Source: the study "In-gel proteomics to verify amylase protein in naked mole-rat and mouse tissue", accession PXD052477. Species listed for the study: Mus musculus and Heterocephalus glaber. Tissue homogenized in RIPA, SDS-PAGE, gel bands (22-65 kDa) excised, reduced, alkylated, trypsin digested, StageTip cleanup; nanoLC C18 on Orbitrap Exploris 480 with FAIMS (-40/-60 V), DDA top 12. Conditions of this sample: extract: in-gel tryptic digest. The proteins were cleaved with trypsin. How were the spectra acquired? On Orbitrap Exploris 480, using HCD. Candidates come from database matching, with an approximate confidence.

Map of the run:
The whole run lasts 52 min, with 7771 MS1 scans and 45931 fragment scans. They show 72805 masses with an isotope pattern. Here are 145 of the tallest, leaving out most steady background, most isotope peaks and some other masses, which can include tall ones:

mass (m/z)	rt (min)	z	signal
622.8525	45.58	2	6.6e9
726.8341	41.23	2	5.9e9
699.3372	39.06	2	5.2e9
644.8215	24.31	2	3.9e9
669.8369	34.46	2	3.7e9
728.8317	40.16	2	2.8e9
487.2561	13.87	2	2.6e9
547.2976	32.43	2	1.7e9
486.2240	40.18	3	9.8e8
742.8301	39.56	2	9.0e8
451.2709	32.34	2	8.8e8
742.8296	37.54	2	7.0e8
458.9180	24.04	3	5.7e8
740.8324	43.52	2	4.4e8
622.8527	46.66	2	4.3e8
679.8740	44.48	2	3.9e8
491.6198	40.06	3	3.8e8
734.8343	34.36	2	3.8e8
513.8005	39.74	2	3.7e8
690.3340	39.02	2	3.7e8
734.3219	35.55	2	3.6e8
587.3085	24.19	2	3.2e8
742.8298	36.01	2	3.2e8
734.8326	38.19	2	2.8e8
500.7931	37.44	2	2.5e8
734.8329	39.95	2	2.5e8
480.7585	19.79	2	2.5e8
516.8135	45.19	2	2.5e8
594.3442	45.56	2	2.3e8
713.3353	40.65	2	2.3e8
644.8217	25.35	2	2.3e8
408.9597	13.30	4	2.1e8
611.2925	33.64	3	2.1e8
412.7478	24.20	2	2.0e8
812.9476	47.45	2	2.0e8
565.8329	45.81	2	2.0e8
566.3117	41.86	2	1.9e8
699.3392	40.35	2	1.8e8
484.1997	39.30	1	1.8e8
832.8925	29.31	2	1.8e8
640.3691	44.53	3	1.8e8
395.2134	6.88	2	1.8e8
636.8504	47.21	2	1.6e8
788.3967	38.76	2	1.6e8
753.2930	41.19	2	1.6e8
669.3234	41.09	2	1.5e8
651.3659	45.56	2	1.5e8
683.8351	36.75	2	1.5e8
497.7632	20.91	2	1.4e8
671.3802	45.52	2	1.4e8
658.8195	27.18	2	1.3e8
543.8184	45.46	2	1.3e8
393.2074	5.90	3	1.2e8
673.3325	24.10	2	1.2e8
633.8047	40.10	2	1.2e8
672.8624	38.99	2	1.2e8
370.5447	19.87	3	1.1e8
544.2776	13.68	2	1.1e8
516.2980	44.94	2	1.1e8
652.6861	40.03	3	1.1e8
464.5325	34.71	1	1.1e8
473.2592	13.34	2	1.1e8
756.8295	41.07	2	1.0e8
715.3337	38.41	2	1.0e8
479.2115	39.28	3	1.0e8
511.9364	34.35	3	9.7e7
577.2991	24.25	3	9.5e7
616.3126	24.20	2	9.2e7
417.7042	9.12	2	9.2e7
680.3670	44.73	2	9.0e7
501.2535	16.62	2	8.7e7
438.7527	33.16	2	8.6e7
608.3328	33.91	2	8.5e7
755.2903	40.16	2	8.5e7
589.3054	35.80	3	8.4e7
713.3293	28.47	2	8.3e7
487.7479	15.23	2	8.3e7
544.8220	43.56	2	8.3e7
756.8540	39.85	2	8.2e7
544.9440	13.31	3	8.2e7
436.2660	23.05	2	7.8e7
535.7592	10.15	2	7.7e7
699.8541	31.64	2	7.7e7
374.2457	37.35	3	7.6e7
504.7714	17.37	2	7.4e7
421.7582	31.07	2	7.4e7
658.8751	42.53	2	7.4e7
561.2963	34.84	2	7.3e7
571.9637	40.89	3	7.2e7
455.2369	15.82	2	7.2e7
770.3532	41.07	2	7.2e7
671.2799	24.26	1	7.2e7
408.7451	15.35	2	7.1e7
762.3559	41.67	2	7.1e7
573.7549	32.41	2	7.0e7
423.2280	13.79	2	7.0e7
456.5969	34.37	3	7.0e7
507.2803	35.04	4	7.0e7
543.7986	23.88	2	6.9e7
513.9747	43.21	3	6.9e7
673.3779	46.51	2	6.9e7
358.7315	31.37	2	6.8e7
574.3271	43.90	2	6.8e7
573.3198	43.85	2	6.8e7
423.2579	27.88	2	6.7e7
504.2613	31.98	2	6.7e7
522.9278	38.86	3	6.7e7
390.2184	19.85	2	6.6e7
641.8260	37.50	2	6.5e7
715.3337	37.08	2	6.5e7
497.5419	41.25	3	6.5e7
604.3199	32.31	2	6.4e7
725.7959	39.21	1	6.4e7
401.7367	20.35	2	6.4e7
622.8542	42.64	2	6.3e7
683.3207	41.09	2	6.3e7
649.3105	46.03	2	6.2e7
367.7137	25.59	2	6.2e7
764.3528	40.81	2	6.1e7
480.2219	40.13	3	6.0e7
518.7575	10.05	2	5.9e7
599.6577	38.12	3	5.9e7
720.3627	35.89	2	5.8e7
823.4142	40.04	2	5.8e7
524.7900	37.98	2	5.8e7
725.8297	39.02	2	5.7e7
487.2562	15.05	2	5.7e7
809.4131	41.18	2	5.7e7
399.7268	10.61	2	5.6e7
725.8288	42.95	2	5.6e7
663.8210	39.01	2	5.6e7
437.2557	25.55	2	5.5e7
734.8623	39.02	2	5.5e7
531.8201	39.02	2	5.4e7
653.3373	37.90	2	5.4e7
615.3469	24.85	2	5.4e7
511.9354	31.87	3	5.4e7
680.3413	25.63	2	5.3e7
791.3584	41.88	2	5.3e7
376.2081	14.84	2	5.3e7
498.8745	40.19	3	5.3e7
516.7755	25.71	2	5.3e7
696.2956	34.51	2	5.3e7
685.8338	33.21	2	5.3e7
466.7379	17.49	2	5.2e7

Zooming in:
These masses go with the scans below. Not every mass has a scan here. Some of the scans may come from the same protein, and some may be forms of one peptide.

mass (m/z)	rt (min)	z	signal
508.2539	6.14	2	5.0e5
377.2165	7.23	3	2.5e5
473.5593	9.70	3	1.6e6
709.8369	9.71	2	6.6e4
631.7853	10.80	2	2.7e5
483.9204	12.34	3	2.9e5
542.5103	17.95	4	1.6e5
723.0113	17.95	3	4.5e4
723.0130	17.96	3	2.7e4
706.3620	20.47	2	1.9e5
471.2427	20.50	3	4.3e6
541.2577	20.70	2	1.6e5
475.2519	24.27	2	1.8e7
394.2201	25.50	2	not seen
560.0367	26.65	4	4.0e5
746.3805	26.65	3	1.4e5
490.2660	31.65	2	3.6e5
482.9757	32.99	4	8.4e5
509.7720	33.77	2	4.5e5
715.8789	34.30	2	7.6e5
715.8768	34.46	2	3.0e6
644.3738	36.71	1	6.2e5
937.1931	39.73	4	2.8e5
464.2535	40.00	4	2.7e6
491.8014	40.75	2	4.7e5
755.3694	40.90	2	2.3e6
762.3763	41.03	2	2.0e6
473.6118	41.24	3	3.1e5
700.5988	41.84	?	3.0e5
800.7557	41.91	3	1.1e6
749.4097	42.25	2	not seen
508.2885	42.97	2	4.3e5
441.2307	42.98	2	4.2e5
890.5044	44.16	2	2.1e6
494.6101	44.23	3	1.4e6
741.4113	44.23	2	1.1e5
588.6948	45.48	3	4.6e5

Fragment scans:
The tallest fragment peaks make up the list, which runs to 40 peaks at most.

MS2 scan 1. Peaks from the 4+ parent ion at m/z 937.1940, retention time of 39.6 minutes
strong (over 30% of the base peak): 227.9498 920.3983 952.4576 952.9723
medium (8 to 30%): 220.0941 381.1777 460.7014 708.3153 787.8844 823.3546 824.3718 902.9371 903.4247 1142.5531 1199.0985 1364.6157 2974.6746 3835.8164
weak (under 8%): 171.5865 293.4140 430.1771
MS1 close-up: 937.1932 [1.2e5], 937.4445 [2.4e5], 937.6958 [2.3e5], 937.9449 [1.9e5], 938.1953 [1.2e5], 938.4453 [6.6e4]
Best match: TLDPEHLGQDGVQREEVPPADLSDQVPDTDSETR, 0.60; alternatively none of these, 0.40
Source protein: Complement C3 (C3, A0A0P6JDA4, Heterocephalus glaber), if the peptide is right
Ions assigned: [(708.32, "y6"), (823.35, "y7"), (920.40, "y8"), (460.70, "y8²⁺"), (902.94, "b16²⁺"), (952.46, "b17²⁺"), (1142.55, "b21²⁺"), (1199.10, "b22²⁺"), (381.18, "internal PPAD")]

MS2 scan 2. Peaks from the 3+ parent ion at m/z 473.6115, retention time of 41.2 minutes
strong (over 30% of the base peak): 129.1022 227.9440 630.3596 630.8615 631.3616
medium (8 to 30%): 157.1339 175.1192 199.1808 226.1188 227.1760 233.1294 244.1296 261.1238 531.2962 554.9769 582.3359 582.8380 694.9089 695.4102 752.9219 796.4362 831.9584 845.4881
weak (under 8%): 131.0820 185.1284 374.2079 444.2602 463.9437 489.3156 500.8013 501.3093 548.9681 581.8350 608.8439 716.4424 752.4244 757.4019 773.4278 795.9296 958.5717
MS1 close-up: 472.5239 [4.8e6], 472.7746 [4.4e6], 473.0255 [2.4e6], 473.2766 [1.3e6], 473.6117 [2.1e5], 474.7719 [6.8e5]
Best match: ALQFLEQVKVSR at M+1, 0.90
Source protein: T-complex protein 1 subunit zeta (Cct6a, G5ASS3, Heterocephalus glaber)
Ions assigned: [(175.12, "y1"), (489.32, "y4"), (716.44, "y6"), (845.49, "y7"), (958.57, "y8"), (185.13, "b2"), (608.84, "y10-NH3²⁺"), (157.13, "a2")]

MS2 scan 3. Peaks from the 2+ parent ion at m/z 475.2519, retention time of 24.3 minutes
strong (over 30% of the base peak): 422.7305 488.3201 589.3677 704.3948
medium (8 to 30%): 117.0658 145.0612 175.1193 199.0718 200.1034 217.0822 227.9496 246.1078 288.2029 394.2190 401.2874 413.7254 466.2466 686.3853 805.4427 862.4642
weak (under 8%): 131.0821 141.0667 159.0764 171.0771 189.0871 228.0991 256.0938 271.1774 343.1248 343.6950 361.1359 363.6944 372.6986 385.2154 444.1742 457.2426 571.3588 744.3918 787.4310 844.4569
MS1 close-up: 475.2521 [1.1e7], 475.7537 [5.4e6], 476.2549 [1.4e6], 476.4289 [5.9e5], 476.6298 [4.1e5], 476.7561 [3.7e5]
Best match: SGTDTSLIR, 0.99
Source protein: T-complex protein 1 subunit zeta (Cct6a, G5ASS3, Heterocephalus glaber)
Ions assigned: [(175.12, "y1"), (288.20, "y2"), (401.29, "y3"), (488.32, "y4"), (589.37, "y5"), (704.39, "y6"), (805.44, "y7"), (862.46, "y8"), (145.06, "b2"), (246.11, "b3"), (361.14, "b4"), (271.18, "y2-NH3"), (571.36, "y5-H2O"), (686.39, "y6-H2O"), (343.70, "y6-H2O²⁺"), (787.43, "y7-H2O"), (394.22, "y7-H2O²⁺"), (844.46, "y8-H2O"), (422.73, "y8-H2O²⁺"), (228.10, "b3-H2O"), (343.12, "b4-H2O"), (444.17, "b5-H2O"), (117.07, "a2"), (466.25, "parent-H2O²⁺"), (131.08, "internal GT-CO"), (141.07, "internal GT-H2O"), (159.08, "internal GT"), (171.08, "internal TS-H2O"), (189.09, "internal TS"), (199.07, "internal TD-H2O"), (217.08, "internal TD")]

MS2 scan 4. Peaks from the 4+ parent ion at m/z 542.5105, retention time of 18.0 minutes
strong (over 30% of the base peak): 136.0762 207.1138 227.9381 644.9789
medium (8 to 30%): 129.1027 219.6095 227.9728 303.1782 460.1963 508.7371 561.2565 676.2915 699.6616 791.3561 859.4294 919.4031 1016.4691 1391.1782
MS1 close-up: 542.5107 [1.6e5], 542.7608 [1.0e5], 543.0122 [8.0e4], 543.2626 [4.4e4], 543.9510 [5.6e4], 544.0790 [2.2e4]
Best match: AYSESEKDIKPQTEEEQR, 0.90
Source protein: A-kinase anchor protein 12 isoform X1 (Akap12, A0AAX6PQL4, Heterocephalus glaber)
Ions assigned: [(303.18, "y2"), (791.36, "y6"), (1016.47, "y8"), (508.74, "y8²⁺"), (644.98, "y16³⁺"), (207.11, "a2"), (136.08, "imm Y")]

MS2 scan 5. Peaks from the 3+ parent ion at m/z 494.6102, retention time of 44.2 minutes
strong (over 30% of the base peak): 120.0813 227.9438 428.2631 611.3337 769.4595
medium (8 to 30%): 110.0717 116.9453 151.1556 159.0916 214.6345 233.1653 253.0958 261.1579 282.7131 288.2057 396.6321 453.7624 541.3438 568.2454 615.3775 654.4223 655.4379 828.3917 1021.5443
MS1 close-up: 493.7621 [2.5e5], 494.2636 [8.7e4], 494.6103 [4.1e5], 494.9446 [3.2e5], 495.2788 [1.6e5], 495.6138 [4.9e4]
Best match: IFTVDHDLLPVGR, 0.99
Source protein: Complement C3 (C3, A0A0P6JDA4, Heterocephalus glaber)
Ions assigned: [(428.26, "y4"), (214.63, "y4²⁺"), (541.34, "y5"), (654.42, "y6"), (769.46, "y7"), (453.76, "y8²⁺"), (1021.54, "y9"), (611.33, "y11²⁺"), (261.16, "b2"), (828.39, "b7"), (233.17, "a2"), (253.10, "internal DH"), (110.07, "imm H"), (120.08, "imm F")]

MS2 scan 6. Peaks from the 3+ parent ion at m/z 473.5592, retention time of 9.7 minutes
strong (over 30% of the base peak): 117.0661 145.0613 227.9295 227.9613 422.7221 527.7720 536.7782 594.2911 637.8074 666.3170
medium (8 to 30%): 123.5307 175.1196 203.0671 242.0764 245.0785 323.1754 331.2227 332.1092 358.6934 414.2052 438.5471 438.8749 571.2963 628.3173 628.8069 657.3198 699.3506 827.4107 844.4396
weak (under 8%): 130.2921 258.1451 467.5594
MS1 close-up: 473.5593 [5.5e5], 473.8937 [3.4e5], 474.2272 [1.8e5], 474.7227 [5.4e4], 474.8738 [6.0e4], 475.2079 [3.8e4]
Best match: SGSDEVQAGQERR, 0.99
Source protein: Complement C3 (C3, A0A0P6JDA4, Heterocephalus glaber)
Ions assigned: [(175.12, "y1"), (331.22, "y2"), (323.18, "y5²⁺"), (358.69, "y6²⁺"), (844.44, "y7"), (422.72, "y7²⁺"), (536.78, "y9²⁺"), (594.29, "y10²⁺"), (637.81, "y11²⁺"), (666.32, "y12²⁺"), (145.06, "b2"), (571.30, "y4-NH3"), (628.32, "y5-NH3"), (699.35, "y6-NH3"), (827.41, "y7-NH3"), (414.21, "y7-NH3²⁺"), (527.77, "y9-H2O²⁺"), (628.81, "y11-H2O²⁺"), (657.32, "y12-H2O²⁺"), (117.07, "a2"), (467.56, "parent-H2O³⁺"), (203.07, "internal SD"), (245.08, "internal DE"), (332.11, "internal SDE")]

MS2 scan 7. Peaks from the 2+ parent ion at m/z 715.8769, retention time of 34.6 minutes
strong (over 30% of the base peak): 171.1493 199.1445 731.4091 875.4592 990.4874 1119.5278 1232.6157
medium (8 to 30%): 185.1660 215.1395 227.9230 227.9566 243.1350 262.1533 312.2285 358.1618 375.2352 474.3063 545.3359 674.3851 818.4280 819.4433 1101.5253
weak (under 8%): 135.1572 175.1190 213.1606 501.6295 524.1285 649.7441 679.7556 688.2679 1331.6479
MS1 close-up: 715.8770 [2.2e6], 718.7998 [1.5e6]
Best match: VVIEDGSGEAVLSR, 0.99
Source protein: Complement C3 (C3, A0A0P6JDA4, Heterocephalus glaber)
Ions assigned: [(175.12, "y1"), (262.15, "y2"), (375.24, "y3"), (474.31, "y4"), (545.34, "y5"), (674.39, "y6"), (731.41, "y7"), (875.46, "y9"), (990.49, "y10"), (1119.53, "y11"), (1232.62, "y12"), (199.14, "b2"), (312.23, "b3"), (1101.53, "y11-H2O"), (171.15, "a2"), (185.17, "internal VI-CO"), (213.16, "internal VI"), (215.14, "internal IE-CO"), (243.14, "internal IE"), (358.16, "internal IED")]

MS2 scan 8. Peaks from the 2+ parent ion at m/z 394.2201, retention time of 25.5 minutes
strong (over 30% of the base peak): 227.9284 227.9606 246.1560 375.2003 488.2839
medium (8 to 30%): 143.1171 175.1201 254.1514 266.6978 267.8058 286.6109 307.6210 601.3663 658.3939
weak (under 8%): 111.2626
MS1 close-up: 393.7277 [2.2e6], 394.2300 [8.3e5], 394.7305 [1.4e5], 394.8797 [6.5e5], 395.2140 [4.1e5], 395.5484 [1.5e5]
Best match: EGILEAR, 0.99
Source protein: Complement C3 (C3, A0A0P6JDA4, Heterocephalus glaber)
Ions assigned: [(175.12, "y1"), (246.16, "y2"), (375.20, "y3"), (488.28, "y4"), (601.37, "y5"), (658.39, "y6")]

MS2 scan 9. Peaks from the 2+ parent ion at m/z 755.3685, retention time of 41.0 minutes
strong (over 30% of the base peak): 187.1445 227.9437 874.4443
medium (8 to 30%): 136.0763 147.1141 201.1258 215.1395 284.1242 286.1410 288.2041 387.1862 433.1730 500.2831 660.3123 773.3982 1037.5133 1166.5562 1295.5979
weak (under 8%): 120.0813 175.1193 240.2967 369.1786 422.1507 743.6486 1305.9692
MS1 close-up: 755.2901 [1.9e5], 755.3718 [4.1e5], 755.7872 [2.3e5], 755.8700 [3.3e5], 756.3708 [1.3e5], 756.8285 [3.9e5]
Best match: TIEEYTIC[Carbamidomethyl]PDLR, 0.99
Source protein: Phosphoglucomutase-like protein 5 (PGM5, A0A0P6J6V6, Heterocephalus glaber)
Ions assigned: [(175.12, "y1"), (288.20, "y2"), (500.28, "y4"), (660.31, "y5"), (773.40, "y6"), (874.44, "y7"), (1037.51, "y8"), (1166.56, "y9"), (1295.60, "y10"), (215.14, "b2"), (187.14, "a2"), (136.08, "imm Y")]

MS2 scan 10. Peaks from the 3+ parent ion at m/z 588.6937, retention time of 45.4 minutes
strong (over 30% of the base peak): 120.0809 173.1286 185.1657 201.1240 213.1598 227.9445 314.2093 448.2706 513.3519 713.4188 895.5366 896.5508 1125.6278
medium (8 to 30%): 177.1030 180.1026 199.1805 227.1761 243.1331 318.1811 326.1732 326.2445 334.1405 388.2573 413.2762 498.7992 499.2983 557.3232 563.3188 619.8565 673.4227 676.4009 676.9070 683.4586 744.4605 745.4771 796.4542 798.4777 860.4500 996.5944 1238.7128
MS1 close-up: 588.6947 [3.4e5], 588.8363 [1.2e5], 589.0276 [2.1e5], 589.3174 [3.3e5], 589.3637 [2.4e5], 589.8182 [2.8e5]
Best match: TVIVIIETPDGIPIKR, 0.99
Source protein: Complement C3 (C3, A0A0P6JDA4, Heterocephalus glaber)
Ions assigned: [(513.35, "y4"), (683.46, "y6"), (798.48, "y7"), (895.54, "y8"), (448.27, "y8²⁺"), (996.59, "y9"), (498.80, "y9²⁺"), (1125.63, "y10"), (563.32, "y10²⁺"), (1238.71, "y11"), (619.86, "y11²⁺"), (676.40, "y12²⁺"), (201.12, "b2"), (314.21, "b3"), (413.28, "b4"), (173.13, "a2"), (185.17, "internal VI-CO"), (199.18, "internal II-CO"), (213.16, "internal VI"), (227.18, "internal II"), (243.13, "internal IE"), (326.24, "internal IVI"), (676.91, "y12²⁺ M+1")]

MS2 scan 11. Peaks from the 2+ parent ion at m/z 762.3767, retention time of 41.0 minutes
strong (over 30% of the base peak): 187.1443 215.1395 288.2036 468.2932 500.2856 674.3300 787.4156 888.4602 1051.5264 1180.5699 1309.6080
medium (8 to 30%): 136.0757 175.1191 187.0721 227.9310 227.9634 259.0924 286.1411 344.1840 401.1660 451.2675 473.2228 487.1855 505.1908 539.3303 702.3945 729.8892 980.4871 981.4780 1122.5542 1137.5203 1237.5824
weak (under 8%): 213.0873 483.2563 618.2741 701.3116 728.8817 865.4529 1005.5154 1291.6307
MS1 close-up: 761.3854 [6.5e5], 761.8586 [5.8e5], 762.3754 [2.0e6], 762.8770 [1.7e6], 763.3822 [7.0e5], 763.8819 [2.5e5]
Compared with scan 9, this peptide measures about 14.02 Da heavier. Shared peaks include that scan's b2, y1, y2 and y4. Moved by the same mass: that scan's y5 to 674.33, y6 to 787.42, y7 to 888.46, y8 to 1051.53, y9 to 1180.57.
Best match: TIEEYTIC[Propionamide]PDLR, 0.90
Source protein: Phosphoglucomutase-like protein 5 (PGM5, A0A0P6J6V6, Heterocephalus glaber)
Ions assigned: [(175.12, "y1"), (288.20, "y2"), (500.29, "y4"), (674.33, "y5"), (787.42, "y6"), (888.46, "y7"), (1051.53, "y8"), (1180.57, "y9"), (1309.61, "y10"), (215.14, "b2"), (344.18, "b3"), (473.22, "b4"), (483.26, "y4-NH3"), (618.27, "b5-H2O"), (187.14, "a2"), (213.09, "internal PD"), (259.09, "internal EE"), (136.08, "imm Y")]

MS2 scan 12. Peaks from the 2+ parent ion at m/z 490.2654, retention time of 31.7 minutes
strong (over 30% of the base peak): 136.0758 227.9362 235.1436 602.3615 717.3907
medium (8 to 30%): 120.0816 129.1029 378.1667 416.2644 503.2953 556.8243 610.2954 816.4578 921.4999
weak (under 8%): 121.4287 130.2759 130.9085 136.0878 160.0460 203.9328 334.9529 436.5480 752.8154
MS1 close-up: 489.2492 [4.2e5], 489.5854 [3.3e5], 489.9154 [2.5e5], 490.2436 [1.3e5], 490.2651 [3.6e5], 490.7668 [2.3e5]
Best match: YVDVSAGLR, 0.99
Source protein: Complement C3 (C3, A0A0P6JDA4, Heterocephalus glaber)
Ions assigned: [(416.26, "y4"), (503.30, "y5"), (602.36, "y6"), (717.39, "y7"), (816.46, "y8"), (378.17, "b3"), (235.14, "a2"), (136.08, "imm Y")]

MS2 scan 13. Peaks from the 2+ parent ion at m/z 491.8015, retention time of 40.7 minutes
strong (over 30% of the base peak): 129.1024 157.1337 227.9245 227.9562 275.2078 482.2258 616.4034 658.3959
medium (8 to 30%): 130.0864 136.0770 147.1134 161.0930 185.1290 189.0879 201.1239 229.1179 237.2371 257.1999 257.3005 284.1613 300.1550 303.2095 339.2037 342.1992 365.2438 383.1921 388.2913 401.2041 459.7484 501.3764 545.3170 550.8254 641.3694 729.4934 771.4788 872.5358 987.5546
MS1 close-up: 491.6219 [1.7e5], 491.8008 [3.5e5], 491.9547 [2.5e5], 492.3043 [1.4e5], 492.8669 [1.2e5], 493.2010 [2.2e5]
Best match: [Gln->pyro-Glu]-QAALDLIKK, 0.98
Source protein: Complement C3 (C3, A0A0P6JDA4, Heterocephalus glaber)
Ions assigned: [(147.11, "y1"), (275.21, "y2"), (388.29, "y3"), (501.38, "y4"), (616.40, "y5"), (729.49, "y6"), (365.24, "y6²⁺"), (482.23, "b5"), (129.10, "y1-H2O"), (130.09, "y1-NH3"), (257.20, "y2-H2O"), (300.16, "internal ALD")]
Apparently also in the isolation window: TSIAIDTIINQKR, charge 3, m/z 491.62; its peaks: b2 189.09, y4 545.32, y5 658.40, y6 771.48, y7 872.54, y8 987.55

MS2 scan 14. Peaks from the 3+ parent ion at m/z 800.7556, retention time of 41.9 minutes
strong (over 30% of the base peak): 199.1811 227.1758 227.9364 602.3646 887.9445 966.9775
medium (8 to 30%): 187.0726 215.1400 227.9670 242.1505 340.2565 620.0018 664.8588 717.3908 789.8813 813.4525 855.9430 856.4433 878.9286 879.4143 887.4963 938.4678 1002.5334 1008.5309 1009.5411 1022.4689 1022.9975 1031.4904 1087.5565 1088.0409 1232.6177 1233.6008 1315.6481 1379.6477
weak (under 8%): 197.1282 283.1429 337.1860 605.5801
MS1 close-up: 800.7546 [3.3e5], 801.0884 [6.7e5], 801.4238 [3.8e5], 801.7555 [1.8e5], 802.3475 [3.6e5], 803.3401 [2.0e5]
Best match: ILLQGTPVAQM[Oxidation]TEDAVDGERLK, 0.99
Source protein: Complement C3 (C3, A0A0P6JDA4, Heterocephalus glaber)
Ions assigned: [(602.36, "y5"), (717.39, "y6"), (887.50, "y8"), (1002.53, "y9"), (1232.62, "y11"), (1379.65, "y12"), (789.88, "y14²⁺"), (887.94, "y16²⁺"), (938.47, "y17²⁺"), (966.98, "y18²⁺"), (1087.56, "y20²⁺"), (227.18, "b2"), (340.26, "b3"), (1315.65, "y12-CH4SO"), (855.94, "y16-CH4SO²⁺"), (878.93, "y16-H2O²⁺"), (879.41, "y16-NH3²⁺"), (199.18, "a2"), (187.07, "internal DA"), (197.13, "internal PV"), (242.15, "internal LQ"), (856.44, "y16-CH4SO²⁺ M+1")]

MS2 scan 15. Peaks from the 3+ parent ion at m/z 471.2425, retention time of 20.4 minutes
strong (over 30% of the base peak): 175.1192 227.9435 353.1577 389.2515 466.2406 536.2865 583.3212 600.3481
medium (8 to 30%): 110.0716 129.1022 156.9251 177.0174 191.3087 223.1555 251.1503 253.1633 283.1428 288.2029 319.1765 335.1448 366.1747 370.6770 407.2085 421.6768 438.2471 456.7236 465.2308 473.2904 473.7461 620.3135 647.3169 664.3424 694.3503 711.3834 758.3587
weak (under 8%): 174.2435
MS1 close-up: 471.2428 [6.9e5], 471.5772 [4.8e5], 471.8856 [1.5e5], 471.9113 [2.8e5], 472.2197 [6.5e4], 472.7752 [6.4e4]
Best match: SQHLPGQQM[Oxidation]TLR, 0.99
Source protein: Complement C3 (C3, A0A0P6JDA4, Heterocephalus glaber)
Ions assigned: [(175.12, "y1"), (288.20, "y2"), (389.25, "y3"), (536.29, "y4"), (664.34, "y5"), (473.75, "y8²⁺"), (353.16, "b3"), (466.24, "b4"), (620.31, "b6"), (600.35, "y5-CH4SO"), (647.32, "y5-NH3"), (335.14, "b3-H2O"), (366.17, "b7-NH3²⁺"), (438.25, "a4"), (223.16, "internal HL-CO"), (251.15, "internal HL"), (283.14, "internal PGQ"), (110.07, "imm H")]

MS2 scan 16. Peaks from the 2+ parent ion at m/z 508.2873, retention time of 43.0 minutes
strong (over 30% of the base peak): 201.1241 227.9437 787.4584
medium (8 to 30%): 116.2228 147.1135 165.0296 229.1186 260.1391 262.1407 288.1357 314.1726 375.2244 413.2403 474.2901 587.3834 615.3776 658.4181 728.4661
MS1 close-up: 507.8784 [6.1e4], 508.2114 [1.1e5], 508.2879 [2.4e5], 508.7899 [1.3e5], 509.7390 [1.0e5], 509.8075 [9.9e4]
Best match: DLEALVIDK, 0.99
Source protein: Phosphoglucomutase-like protein 5 (PGM5, A0A0P6J6V6, Heterocephalus glaber)
Ions assigned: [(147.11, "y1"), (262.14, "y2"), (375.22, "y3"), (474.29, "y4"), (587.38, "y5"), (658.42, "y6"), (787.46, "y7"), (229.12, "b2"), (201.12, "a2"), (314.17, "internal LEA"), (413.24, "internal EALV")]

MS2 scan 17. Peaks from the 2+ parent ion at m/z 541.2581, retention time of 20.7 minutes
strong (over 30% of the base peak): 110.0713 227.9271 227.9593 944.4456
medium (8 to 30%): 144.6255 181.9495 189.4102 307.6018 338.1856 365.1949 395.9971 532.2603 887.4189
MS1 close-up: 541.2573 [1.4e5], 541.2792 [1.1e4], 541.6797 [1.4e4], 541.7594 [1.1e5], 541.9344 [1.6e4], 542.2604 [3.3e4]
Best match: HGGLYSEYR, 0.98
Source protein: Complement factor H (Cfh, A0AAX6PWP0, Heterocephalus glaber)
Ions assigned: [(338.19, "y2"), (887.42, "y7"), (944.45, "y8"), (365.19, "b4"), (532.26, "parent-H2O²⁺"), (110.07, "imm H")]

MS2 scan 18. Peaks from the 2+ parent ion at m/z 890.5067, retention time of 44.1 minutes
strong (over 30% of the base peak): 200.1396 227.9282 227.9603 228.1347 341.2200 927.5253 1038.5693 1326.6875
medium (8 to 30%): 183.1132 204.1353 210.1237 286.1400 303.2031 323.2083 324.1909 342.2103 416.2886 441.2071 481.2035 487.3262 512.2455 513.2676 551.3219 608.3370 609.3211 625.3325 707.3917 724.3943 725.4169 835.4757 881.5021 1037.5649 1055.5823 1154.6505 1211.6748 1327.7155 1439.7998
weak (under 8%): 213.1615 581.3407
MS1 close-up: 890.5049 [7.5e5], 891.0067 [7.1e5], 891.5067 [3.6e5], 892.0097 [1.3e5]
Best match: QVLLDGVQPSNAAALVGK, 0.99
Source protein: Complement C3 (C3, A0A0P6JDA4, Heterocephalus glaber)
Ions assigned: [(204.14, "y2"), (303.20, "y3"), (416.29, "y4"), (487.33, "y5"), (927.53, "y10"), (1055.58, "y11"), (1154.65, "y12"), (1211.67, "y13"), (1326.69, "y14"), (1439.80, "y15"), (228.13, "b2"), (341.22, "b3"), (725.42, "b7"), (1037.56, "b10"), (1038.57, "y11-NH3"), (210.12, "b2-H2O"), (323.21, "b3-H2O"), (324.19, "b3-NH3"), (551.32, "b5-H2O"), (608.34, "b6-H2O"), (609.32, "b6-NH3"), (835.48, "b8-H2O"), (200.14, "a2"), (881.50, "parent-H2O²⁺"), (213.16, "internal VL"), (286.14, "internal LDG"), (441.21, "internal PSNAA"), (512.25, "internal PSNAAA")]

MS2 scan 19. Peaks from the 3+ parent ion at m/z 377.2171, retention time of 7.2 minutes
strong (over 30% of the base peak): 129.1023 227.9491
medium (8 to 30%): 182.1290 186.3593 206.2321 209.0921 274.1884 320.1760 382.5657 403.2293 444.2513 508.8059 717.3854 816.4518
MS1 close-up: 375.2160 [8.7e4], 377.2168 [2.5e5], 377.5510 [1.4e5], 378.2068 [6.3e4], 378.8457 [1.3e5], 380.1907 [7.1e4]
Best match: NKAVGEKEVR, 0.99
Source protein: NADH dehydrogenase [ubiquinone] 1 alpha subcomplex subunit 9, mitochondrial (Ndufa9, A0AAX6QAS0, Heterocephalus glaber)
Ions assigned: [(274.19, "y2"), (403.23, "y3"), (717.39, "y6"), (816.45, "y7"), (444.25, "y8²⁺")]

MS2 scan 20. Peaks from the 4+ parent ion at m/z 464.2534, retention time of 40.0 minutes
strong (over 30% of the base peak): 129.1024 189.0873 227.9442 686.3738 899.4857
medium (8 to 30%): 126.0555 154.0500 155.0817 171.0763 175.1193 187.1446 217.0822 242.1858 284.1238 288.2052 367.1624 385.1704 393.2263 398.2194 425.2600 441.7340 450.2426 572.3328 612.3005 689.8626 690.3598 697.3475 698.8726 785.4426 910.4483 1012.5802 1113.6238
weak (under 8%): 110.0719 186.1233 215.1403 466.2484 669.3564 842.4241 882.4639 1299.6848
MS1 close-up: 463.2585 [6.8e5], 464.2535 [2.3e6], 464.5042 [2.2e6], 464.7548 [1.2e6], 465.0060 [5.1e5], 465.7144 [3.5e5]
Best match: SELKPGETINVNFHLR, 0.99
Source protein: Complement C3 (C3, A0A0P6JDA4, Heterocephalus glaber)
Ions assigned: [(175.12, "y1"), (288.21, "y2"), (425.26, "y3"), (572.33, "y4"), (686.37, "y5"), (785.44, "y6"), (393.23, "y6²⁺"), (899.49, "y7"), (450.24, "y7²⁺"), (1012.58, "y8"), (1113.62, "y9"), (1299.68, "y11"), (698.87, "y12²⁺"), (466.25, "y12³⁺"), (217.08, "b2"), (842.42, "b8"), (669.36, "y5-NH3"), (882.46, "y7-NH3"), (441.73, "y7-NH3²⁺"), (689.86, "y12-H2O²⁺"), (690.36, "y12-NH3²⁺"), (189.09, "a2"), (155.08, "internal PG"), (187.14, "internal TI-CO"), (215.14, "internal TI"), (242.19, "internal LK"), (284.12, "internal PGE"), (385.17, "internal PGET"), (398.22, "internal FHL"), (612.30, "internal PGETIN"), (110.07, "imm H")]

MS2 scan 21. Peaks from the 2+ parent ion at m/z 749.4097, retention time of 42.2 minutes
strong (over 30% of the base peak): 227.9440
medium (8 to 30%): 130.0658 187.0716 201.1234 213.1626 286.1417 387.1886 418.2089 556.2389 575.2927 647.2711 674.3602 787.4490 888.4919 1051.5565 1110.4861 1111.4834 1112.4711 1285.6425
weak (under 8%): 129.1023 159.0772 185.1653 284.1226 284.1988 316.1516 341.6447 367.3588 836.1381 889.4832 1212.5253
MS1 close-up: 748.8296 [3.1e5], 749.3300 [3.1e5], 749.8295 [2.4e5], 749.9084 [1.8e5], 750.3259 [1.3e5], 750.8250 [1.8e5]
Best match: LVAYYTLVGASGQR, 0.99
Source protein: Complement C3 (C3, A0A0P6JDA4, Heterocephalus glaber)
Ions assigned: [(575.29, "y6"), (674.36, "y7"), (787.45, "y8"), (888.49, "y9"), (1051.56, "y10"), (1285.64, "y12"), (213.16, "b2"), (284.20, "b3"), (185.17, "a2")]

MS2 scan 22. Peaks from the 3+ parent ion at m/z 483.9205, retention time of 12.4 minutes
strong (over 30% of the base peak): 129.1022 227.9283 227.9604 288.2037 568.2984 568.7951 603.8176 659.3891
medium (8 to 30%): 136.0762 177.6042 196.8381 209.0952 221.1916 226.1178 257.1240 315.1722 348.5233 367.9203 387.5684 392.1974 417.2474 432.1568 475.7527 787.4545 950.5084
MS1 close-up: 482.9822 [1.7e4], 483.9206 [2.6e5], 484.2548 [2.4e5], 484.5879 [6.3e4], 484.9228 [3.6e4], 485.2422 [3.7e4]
Best match: DKAGQYQNKELR, 0.99
Source protein: Complement C3 (C3, A0A0P6JDA4, Heterocephalus glaber)
Ions assigned: [(288.20, "y2"), (417.25, "y3"), (659.39, "y5"), (787.45, "y6"), (950.51, "y7"), (475.75, "y7²⁺"), (568.30, "y9²⁺"), (603.82, "y10²⁺"), (315.17, "b3"), (226.12, "b2-H2O"), (257.12, "internal AGQ"), (136.08, "imm Y"), (568.80, "y9²⁺ M+1")]

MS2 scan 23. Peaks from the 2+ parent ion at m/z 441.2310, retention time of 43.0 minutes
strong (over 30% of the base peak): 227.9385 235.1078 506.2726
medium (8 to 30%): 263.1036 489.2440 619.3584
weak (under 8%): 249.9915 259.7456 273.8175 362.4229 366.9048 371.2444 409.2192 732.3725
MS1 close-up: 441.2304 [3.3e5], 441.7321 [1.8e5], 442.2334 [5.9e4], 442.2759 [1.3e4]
Best match: DFIPSFR, 0.98
Source protein: Complement C3 (C3, A0A0P6JDA4, Heterocephalus glaber)
Ions assigned: [(409.22, "y3"), (506.27, "y4"), (619.36, "y5"), (263.10, "b2"), (489.24, "y4-NH3"), (235.11, "a2")]

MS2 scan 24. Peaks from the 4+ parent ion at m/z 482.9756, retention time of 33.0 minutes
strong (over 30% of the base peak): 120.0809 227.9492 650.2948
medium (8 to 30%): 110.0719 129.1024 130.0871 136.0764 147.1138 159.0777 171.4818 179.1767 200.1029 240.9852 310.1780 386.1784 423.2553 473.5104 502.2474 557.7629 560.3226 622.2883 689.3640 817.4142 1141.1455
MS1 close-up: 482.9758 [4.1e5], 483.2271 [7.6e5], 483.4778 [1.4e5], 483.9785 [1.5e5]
Best match: DGGRYTFEDAQEHIYK, 0.99
Source protein: Regulator of G-protein signaling 6 (Rgs6, Q9Z2H2, Mus musculus)
Ions assigned: [(147.11, "y1"), (310.18, "y2"), (423.26, "y3"), (560.32, "y4"), (689.36, "y5"), (817.41, "y6"), (502.25, "y8²⁺"), (386.18, "b4"), (650.29, "b6"), (129.10, "y1-H2O"), (130.09, "y1-NH3"), (557.76, "y9-H2O²⁺"), (200.10, "internal AQ"), (110.07, "imm H"), (120.08, "imm F"), (136.08, "imm Y")]

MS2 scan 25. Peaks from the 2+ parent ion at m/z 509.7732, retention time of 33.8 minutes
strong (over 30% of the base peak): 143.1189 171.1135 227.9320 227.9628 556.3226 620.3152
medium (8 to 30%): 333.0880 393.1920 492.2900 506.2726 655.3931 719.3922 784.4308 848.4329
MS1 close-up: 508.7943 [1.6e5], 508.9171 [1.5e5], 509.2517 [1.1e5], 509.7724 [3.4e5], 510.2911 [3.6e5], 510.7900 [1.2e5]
Best match: GLEVNIM[Oxidation]AR, 0.99
Source protein: Complement C3 (C3, A0A0P6JDA4, Heterocephalus glaber)
Ions assigned: [(393.19, "y3"), (506.27, "y4"), (620.32, "y5"), (719.39, "y6"), (848.43, "y7"), (171.11, "b2"), (556.32, "y5-CH4SO"), (655.39, "y6-CH4SO"), (784.43, "y7-CH4SO"), (143.12, "a2")]

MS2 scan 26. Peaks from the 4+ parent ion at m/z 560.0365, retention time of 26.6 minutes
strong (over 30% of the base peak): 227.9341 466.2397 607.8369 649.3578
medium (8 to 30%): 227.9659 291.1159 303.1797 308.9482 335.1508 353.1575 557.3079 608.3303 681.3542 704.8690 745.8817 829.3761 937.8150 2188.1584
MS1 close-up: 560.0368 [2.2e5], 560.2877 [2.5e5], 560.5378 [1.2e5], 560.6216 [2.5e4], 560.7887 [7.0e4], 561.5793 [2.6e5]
Best match: SQHLPGQQM[Oxidation]TLRIEGNQGAR, 0.90
Source protein: Complement C3 (C3, A0A0P6JDA4, Heterocephalus glaber)
Ions assigned: [(303.18, "y3"), (557.31, "y10²⁺"), (607.84, "y11²⁺"), (681.35, "y12²⁺"), (353.16, "b3"), (466.24, "b4"), (649.36, "y12-CH4SO²⁺"), (335.15, "b3-H2O")]

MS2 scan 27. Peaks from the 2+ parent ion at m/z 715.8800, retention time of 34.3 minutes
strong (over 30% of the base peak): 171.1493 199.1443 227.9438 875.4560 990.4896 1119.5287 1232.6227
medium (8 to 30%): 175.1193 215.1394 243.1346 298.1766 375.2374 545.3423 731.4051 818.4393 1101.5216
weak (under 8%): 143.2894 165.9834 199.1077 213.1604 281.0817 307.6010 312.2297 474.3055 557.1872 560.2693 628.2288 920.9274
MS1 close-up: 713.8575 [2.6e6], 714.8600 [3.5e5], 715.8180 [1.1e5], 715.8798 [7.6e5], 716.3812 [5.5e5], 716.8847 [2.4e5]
Same precursor as scan 7 and at about the same time. Recurring here: that scan's y3, y4, y5, y7, y9, y10, y11 and y12.
Best match: VVIEDGSGEAVLSR, 0.99
Source protein: Complement C3 (C3, A0A0P6JDA4, Heterocephalus glaber)
Ions assigned: [(175.12, "y1"), (375.24, "y3"), (474.31, "y4"), (545.34, "y5"), (731.41, "y7"), (818.44, "y8"), (875.46, "y9"), (990.49, "y10"), (1119.53, "y11"), (560.27, "y11²⁺"), (1232.62, "y12"), (199.14, "b2"), (312.23, "b3"), (1101.52, "y11-H2O"), (171.15, "a2"), (213.16, "internal VI"), (215.14, "internal IE-CO"), (243.13, "internal IE")]

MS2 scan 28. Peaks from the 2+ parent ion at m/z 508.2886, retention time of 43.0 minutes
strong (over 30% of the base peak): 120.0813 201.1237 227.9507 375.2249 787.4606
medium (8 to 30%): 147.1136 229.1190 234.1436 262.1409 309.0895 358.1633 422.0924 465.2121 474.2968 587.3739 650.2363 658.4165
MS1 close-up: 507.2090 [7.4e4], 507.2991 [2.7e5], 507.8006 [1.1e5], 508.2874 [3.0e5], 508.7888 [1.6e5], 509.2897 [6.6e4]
Same precursor as scan 16 and at about the same time. Shared peaks include scan 16's b2, y1, y2, y3, y4, y5, y6 and y7.
Best match: DLEALVIDK, 0.99
Source protein: Phosphoglucomutase-like protein 5 (PGM5, A0A0P6J6V6, Heterocephalus glaber)
Ions assigned: [(147.11, "y1"), (262.14, "y2"), (375.22, "y3"), (474.30, "y4"), (587.37, "y5"), (658.42, "y6"), (787.46, "y7"), (229.12, "b2"), (358.16, "b3"), (201.12, "a2")]

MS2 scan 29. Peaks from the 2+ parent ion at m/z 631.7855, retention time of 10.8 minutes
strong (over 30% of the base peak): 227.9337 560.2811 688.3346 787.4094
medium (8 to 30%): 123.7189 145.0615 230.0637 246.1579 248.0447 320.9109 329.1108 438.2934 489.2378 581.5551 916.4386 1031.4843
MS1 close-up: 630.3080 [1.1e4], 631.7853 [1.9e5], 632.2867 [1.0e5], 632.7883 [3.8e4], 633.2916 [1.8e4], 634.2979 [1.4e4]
Best match: SGSDEVQAGQER, 0.99
Source protein: Complement C3 (C3, A0A0P6JDA4, Heterocephalus glaber)
Ions assigned: [(489.24, "y4"), (560.28, "y5"), (688.33, "y6"), (787.41, "y7"), (916.44, "y8"), (1031.48, "y9"), (145.06, "b2"), (329.11, "b4-H2O")]

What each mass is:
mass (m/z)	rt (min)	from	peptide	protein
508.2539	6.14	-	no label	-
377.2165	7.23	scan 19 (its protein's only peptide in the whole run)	NKAVGEKEVR	Ndufa9 (rests on one peptide)
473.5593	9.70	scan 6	SGSDEVQAGQERR	Complement C3 (A0A0P6JDA4)
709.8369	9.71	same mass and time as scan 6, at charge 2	SGSDEVQAGQERR	Complement C3 (A0A0P6JDA4)
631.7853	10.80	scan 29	SGSDEVQAGQER	Complement C3 (A0A0P6JDA4)
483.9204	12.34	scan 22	DKAGQYQNKELR	Complement C3 (A0A0P6JDA4)
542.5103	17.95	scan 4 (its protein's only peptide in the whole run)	AYSESEKDIKPQTEEEQR	Akap12 (rests on one peptide)
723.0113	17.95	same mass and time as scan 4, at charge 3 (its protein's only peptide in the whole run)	AYSESEKDIKPQTEEEQR	Akap12 (rests on one peptide)
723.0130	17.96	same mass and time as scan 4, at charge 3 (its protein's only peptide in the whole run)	AYSESEKDIKPQTEEEQR	Akap12 (rests on one peptide)
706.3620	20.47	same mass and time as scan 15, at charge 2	SQHLPGQQM[Oxidation]TLR	Complement C3 (A0A0P6JDA4)
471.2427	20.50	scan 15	SQHLPGQQM[Oxidation]TLR	Complement C3 (A0A0P6JDA4)
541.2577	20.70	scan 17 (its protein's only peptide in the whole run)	HGGLYSEYR	Cfh (rests on one peptide)
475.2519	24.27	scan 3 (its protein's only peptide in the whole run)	SGTDTSLIR	Cct6a (rests on one peptide)
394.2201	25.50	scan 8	EGILEAR	Complement C3 (A0A0P6JDA4)
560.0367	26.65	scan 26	SQHLPGQQM[Oxidation]TLRIEGNQGAR	Complement C3 (A0A0P6JDA4)
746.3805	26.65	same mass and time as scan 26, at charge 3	SQHLPGQQM[Oxidation]TLRIEGNQGAR	Complement C3 (A0A0P6JDA4)
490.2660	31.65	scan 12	YVDVSAGLR	Complement C3 (A0A0P6JDA4)
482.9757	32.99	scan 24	DGGRYTFEDAQEHIYK	Rgs6
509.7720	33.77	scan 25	GLEVNIM[Oxidation]AR	Complement C3 (A0A0P6JDA4)
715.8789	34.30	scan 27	VVIEDGSGEAVLSR	Complement C3 (A0A0P6JDA4)
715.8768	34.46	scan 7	VVIEDGSGEAVLSR	Complement C3 (A0A0P6JDA4)
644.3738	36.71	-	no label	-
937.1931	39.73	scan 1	TLDPEHLGQDGVQREEVPPADLSDQVPDTDSETR (uncertain)	Complement C3 (A0A0P6JDA4), if the peptide is right
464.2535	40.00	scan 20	SELKPGETINVNFHLR	Complement C3 (A0A0P6JDA4)
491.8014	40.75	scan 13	[Gln->pyro-Glu]-QAALDLIKK	Complement C3 (A0A0P6JDA4)
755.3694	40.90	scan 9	TIEEYTIC[Carbamidomethyl]PDLR	PGM5
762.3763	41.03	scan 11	TIEEYTIC[Propionamide]PDLR	PGM5
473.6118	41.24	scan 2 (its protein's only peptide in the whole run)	ALQFLEQVKVSR at M+1	Cct6a (rests on one peptide)
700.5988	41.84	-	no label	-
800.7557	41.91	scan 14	ILLQGTPVAQM[Oxidation]TEDAVDGERLK	Complement C3 (A0A0P6JDA4)
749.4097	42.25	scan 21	LVAYYTLVGASGQR	Complement C3 (A0A0P6JDA4)
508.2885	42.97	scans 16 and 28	DLEALVIDK	PGM5
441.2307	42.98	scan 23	DFIPSFR	Complement C3 (A0A0P6JDA4)
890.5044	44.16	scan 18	QVLLDGVQPSNAAALVGK	Complement C3 (A0A0P6JDA4)
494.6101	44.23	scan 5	IFTVDHDLLPVGR	Complement C3 (A0A0P6JDA4)
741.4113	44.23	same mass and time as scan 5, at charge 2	IFTVDHDLLPVGR	Complement C3 (A0A0P6JDA4)
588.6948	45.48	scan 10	TVIVIIETPDGIPIKR	Complement C3 (A0A0P6JDA4)

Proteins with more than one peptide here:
- Scans 2 and 3: 2 peptides of T-complex protein 1 subunit zeta (Cct6a, G5ASS3, Heterocephalus glaber). These scans cover residues 130-141 and 200-208 of its 531 residues.
- Scans 5, 6, 7, 8, 10, 12, 13, 14, 15, 18, 20, 21, 22, 23, 25, 26, 27 and 29: 17 peptides of Complement C3 (C3, A0A0P6JDA4, Heterocephalus glaber). These scans cover residues 147-175, 248-256, 289-320, 426-432, 460-475, 521-541, 574-593, 682-693, 715-723, 986-1007, 1049-1057 and 1577-1589 of its 1669 residues. Scan 1 may belong here too.
- Scans 9, 11, 16 and 28: 2 peptides of Phosphoglucomutase-like protein 5 (PGM5, A0A0P6J6V6, Heterocephalus glaber). These scans cover residues 158-169 and 449-457 of its 567 residues.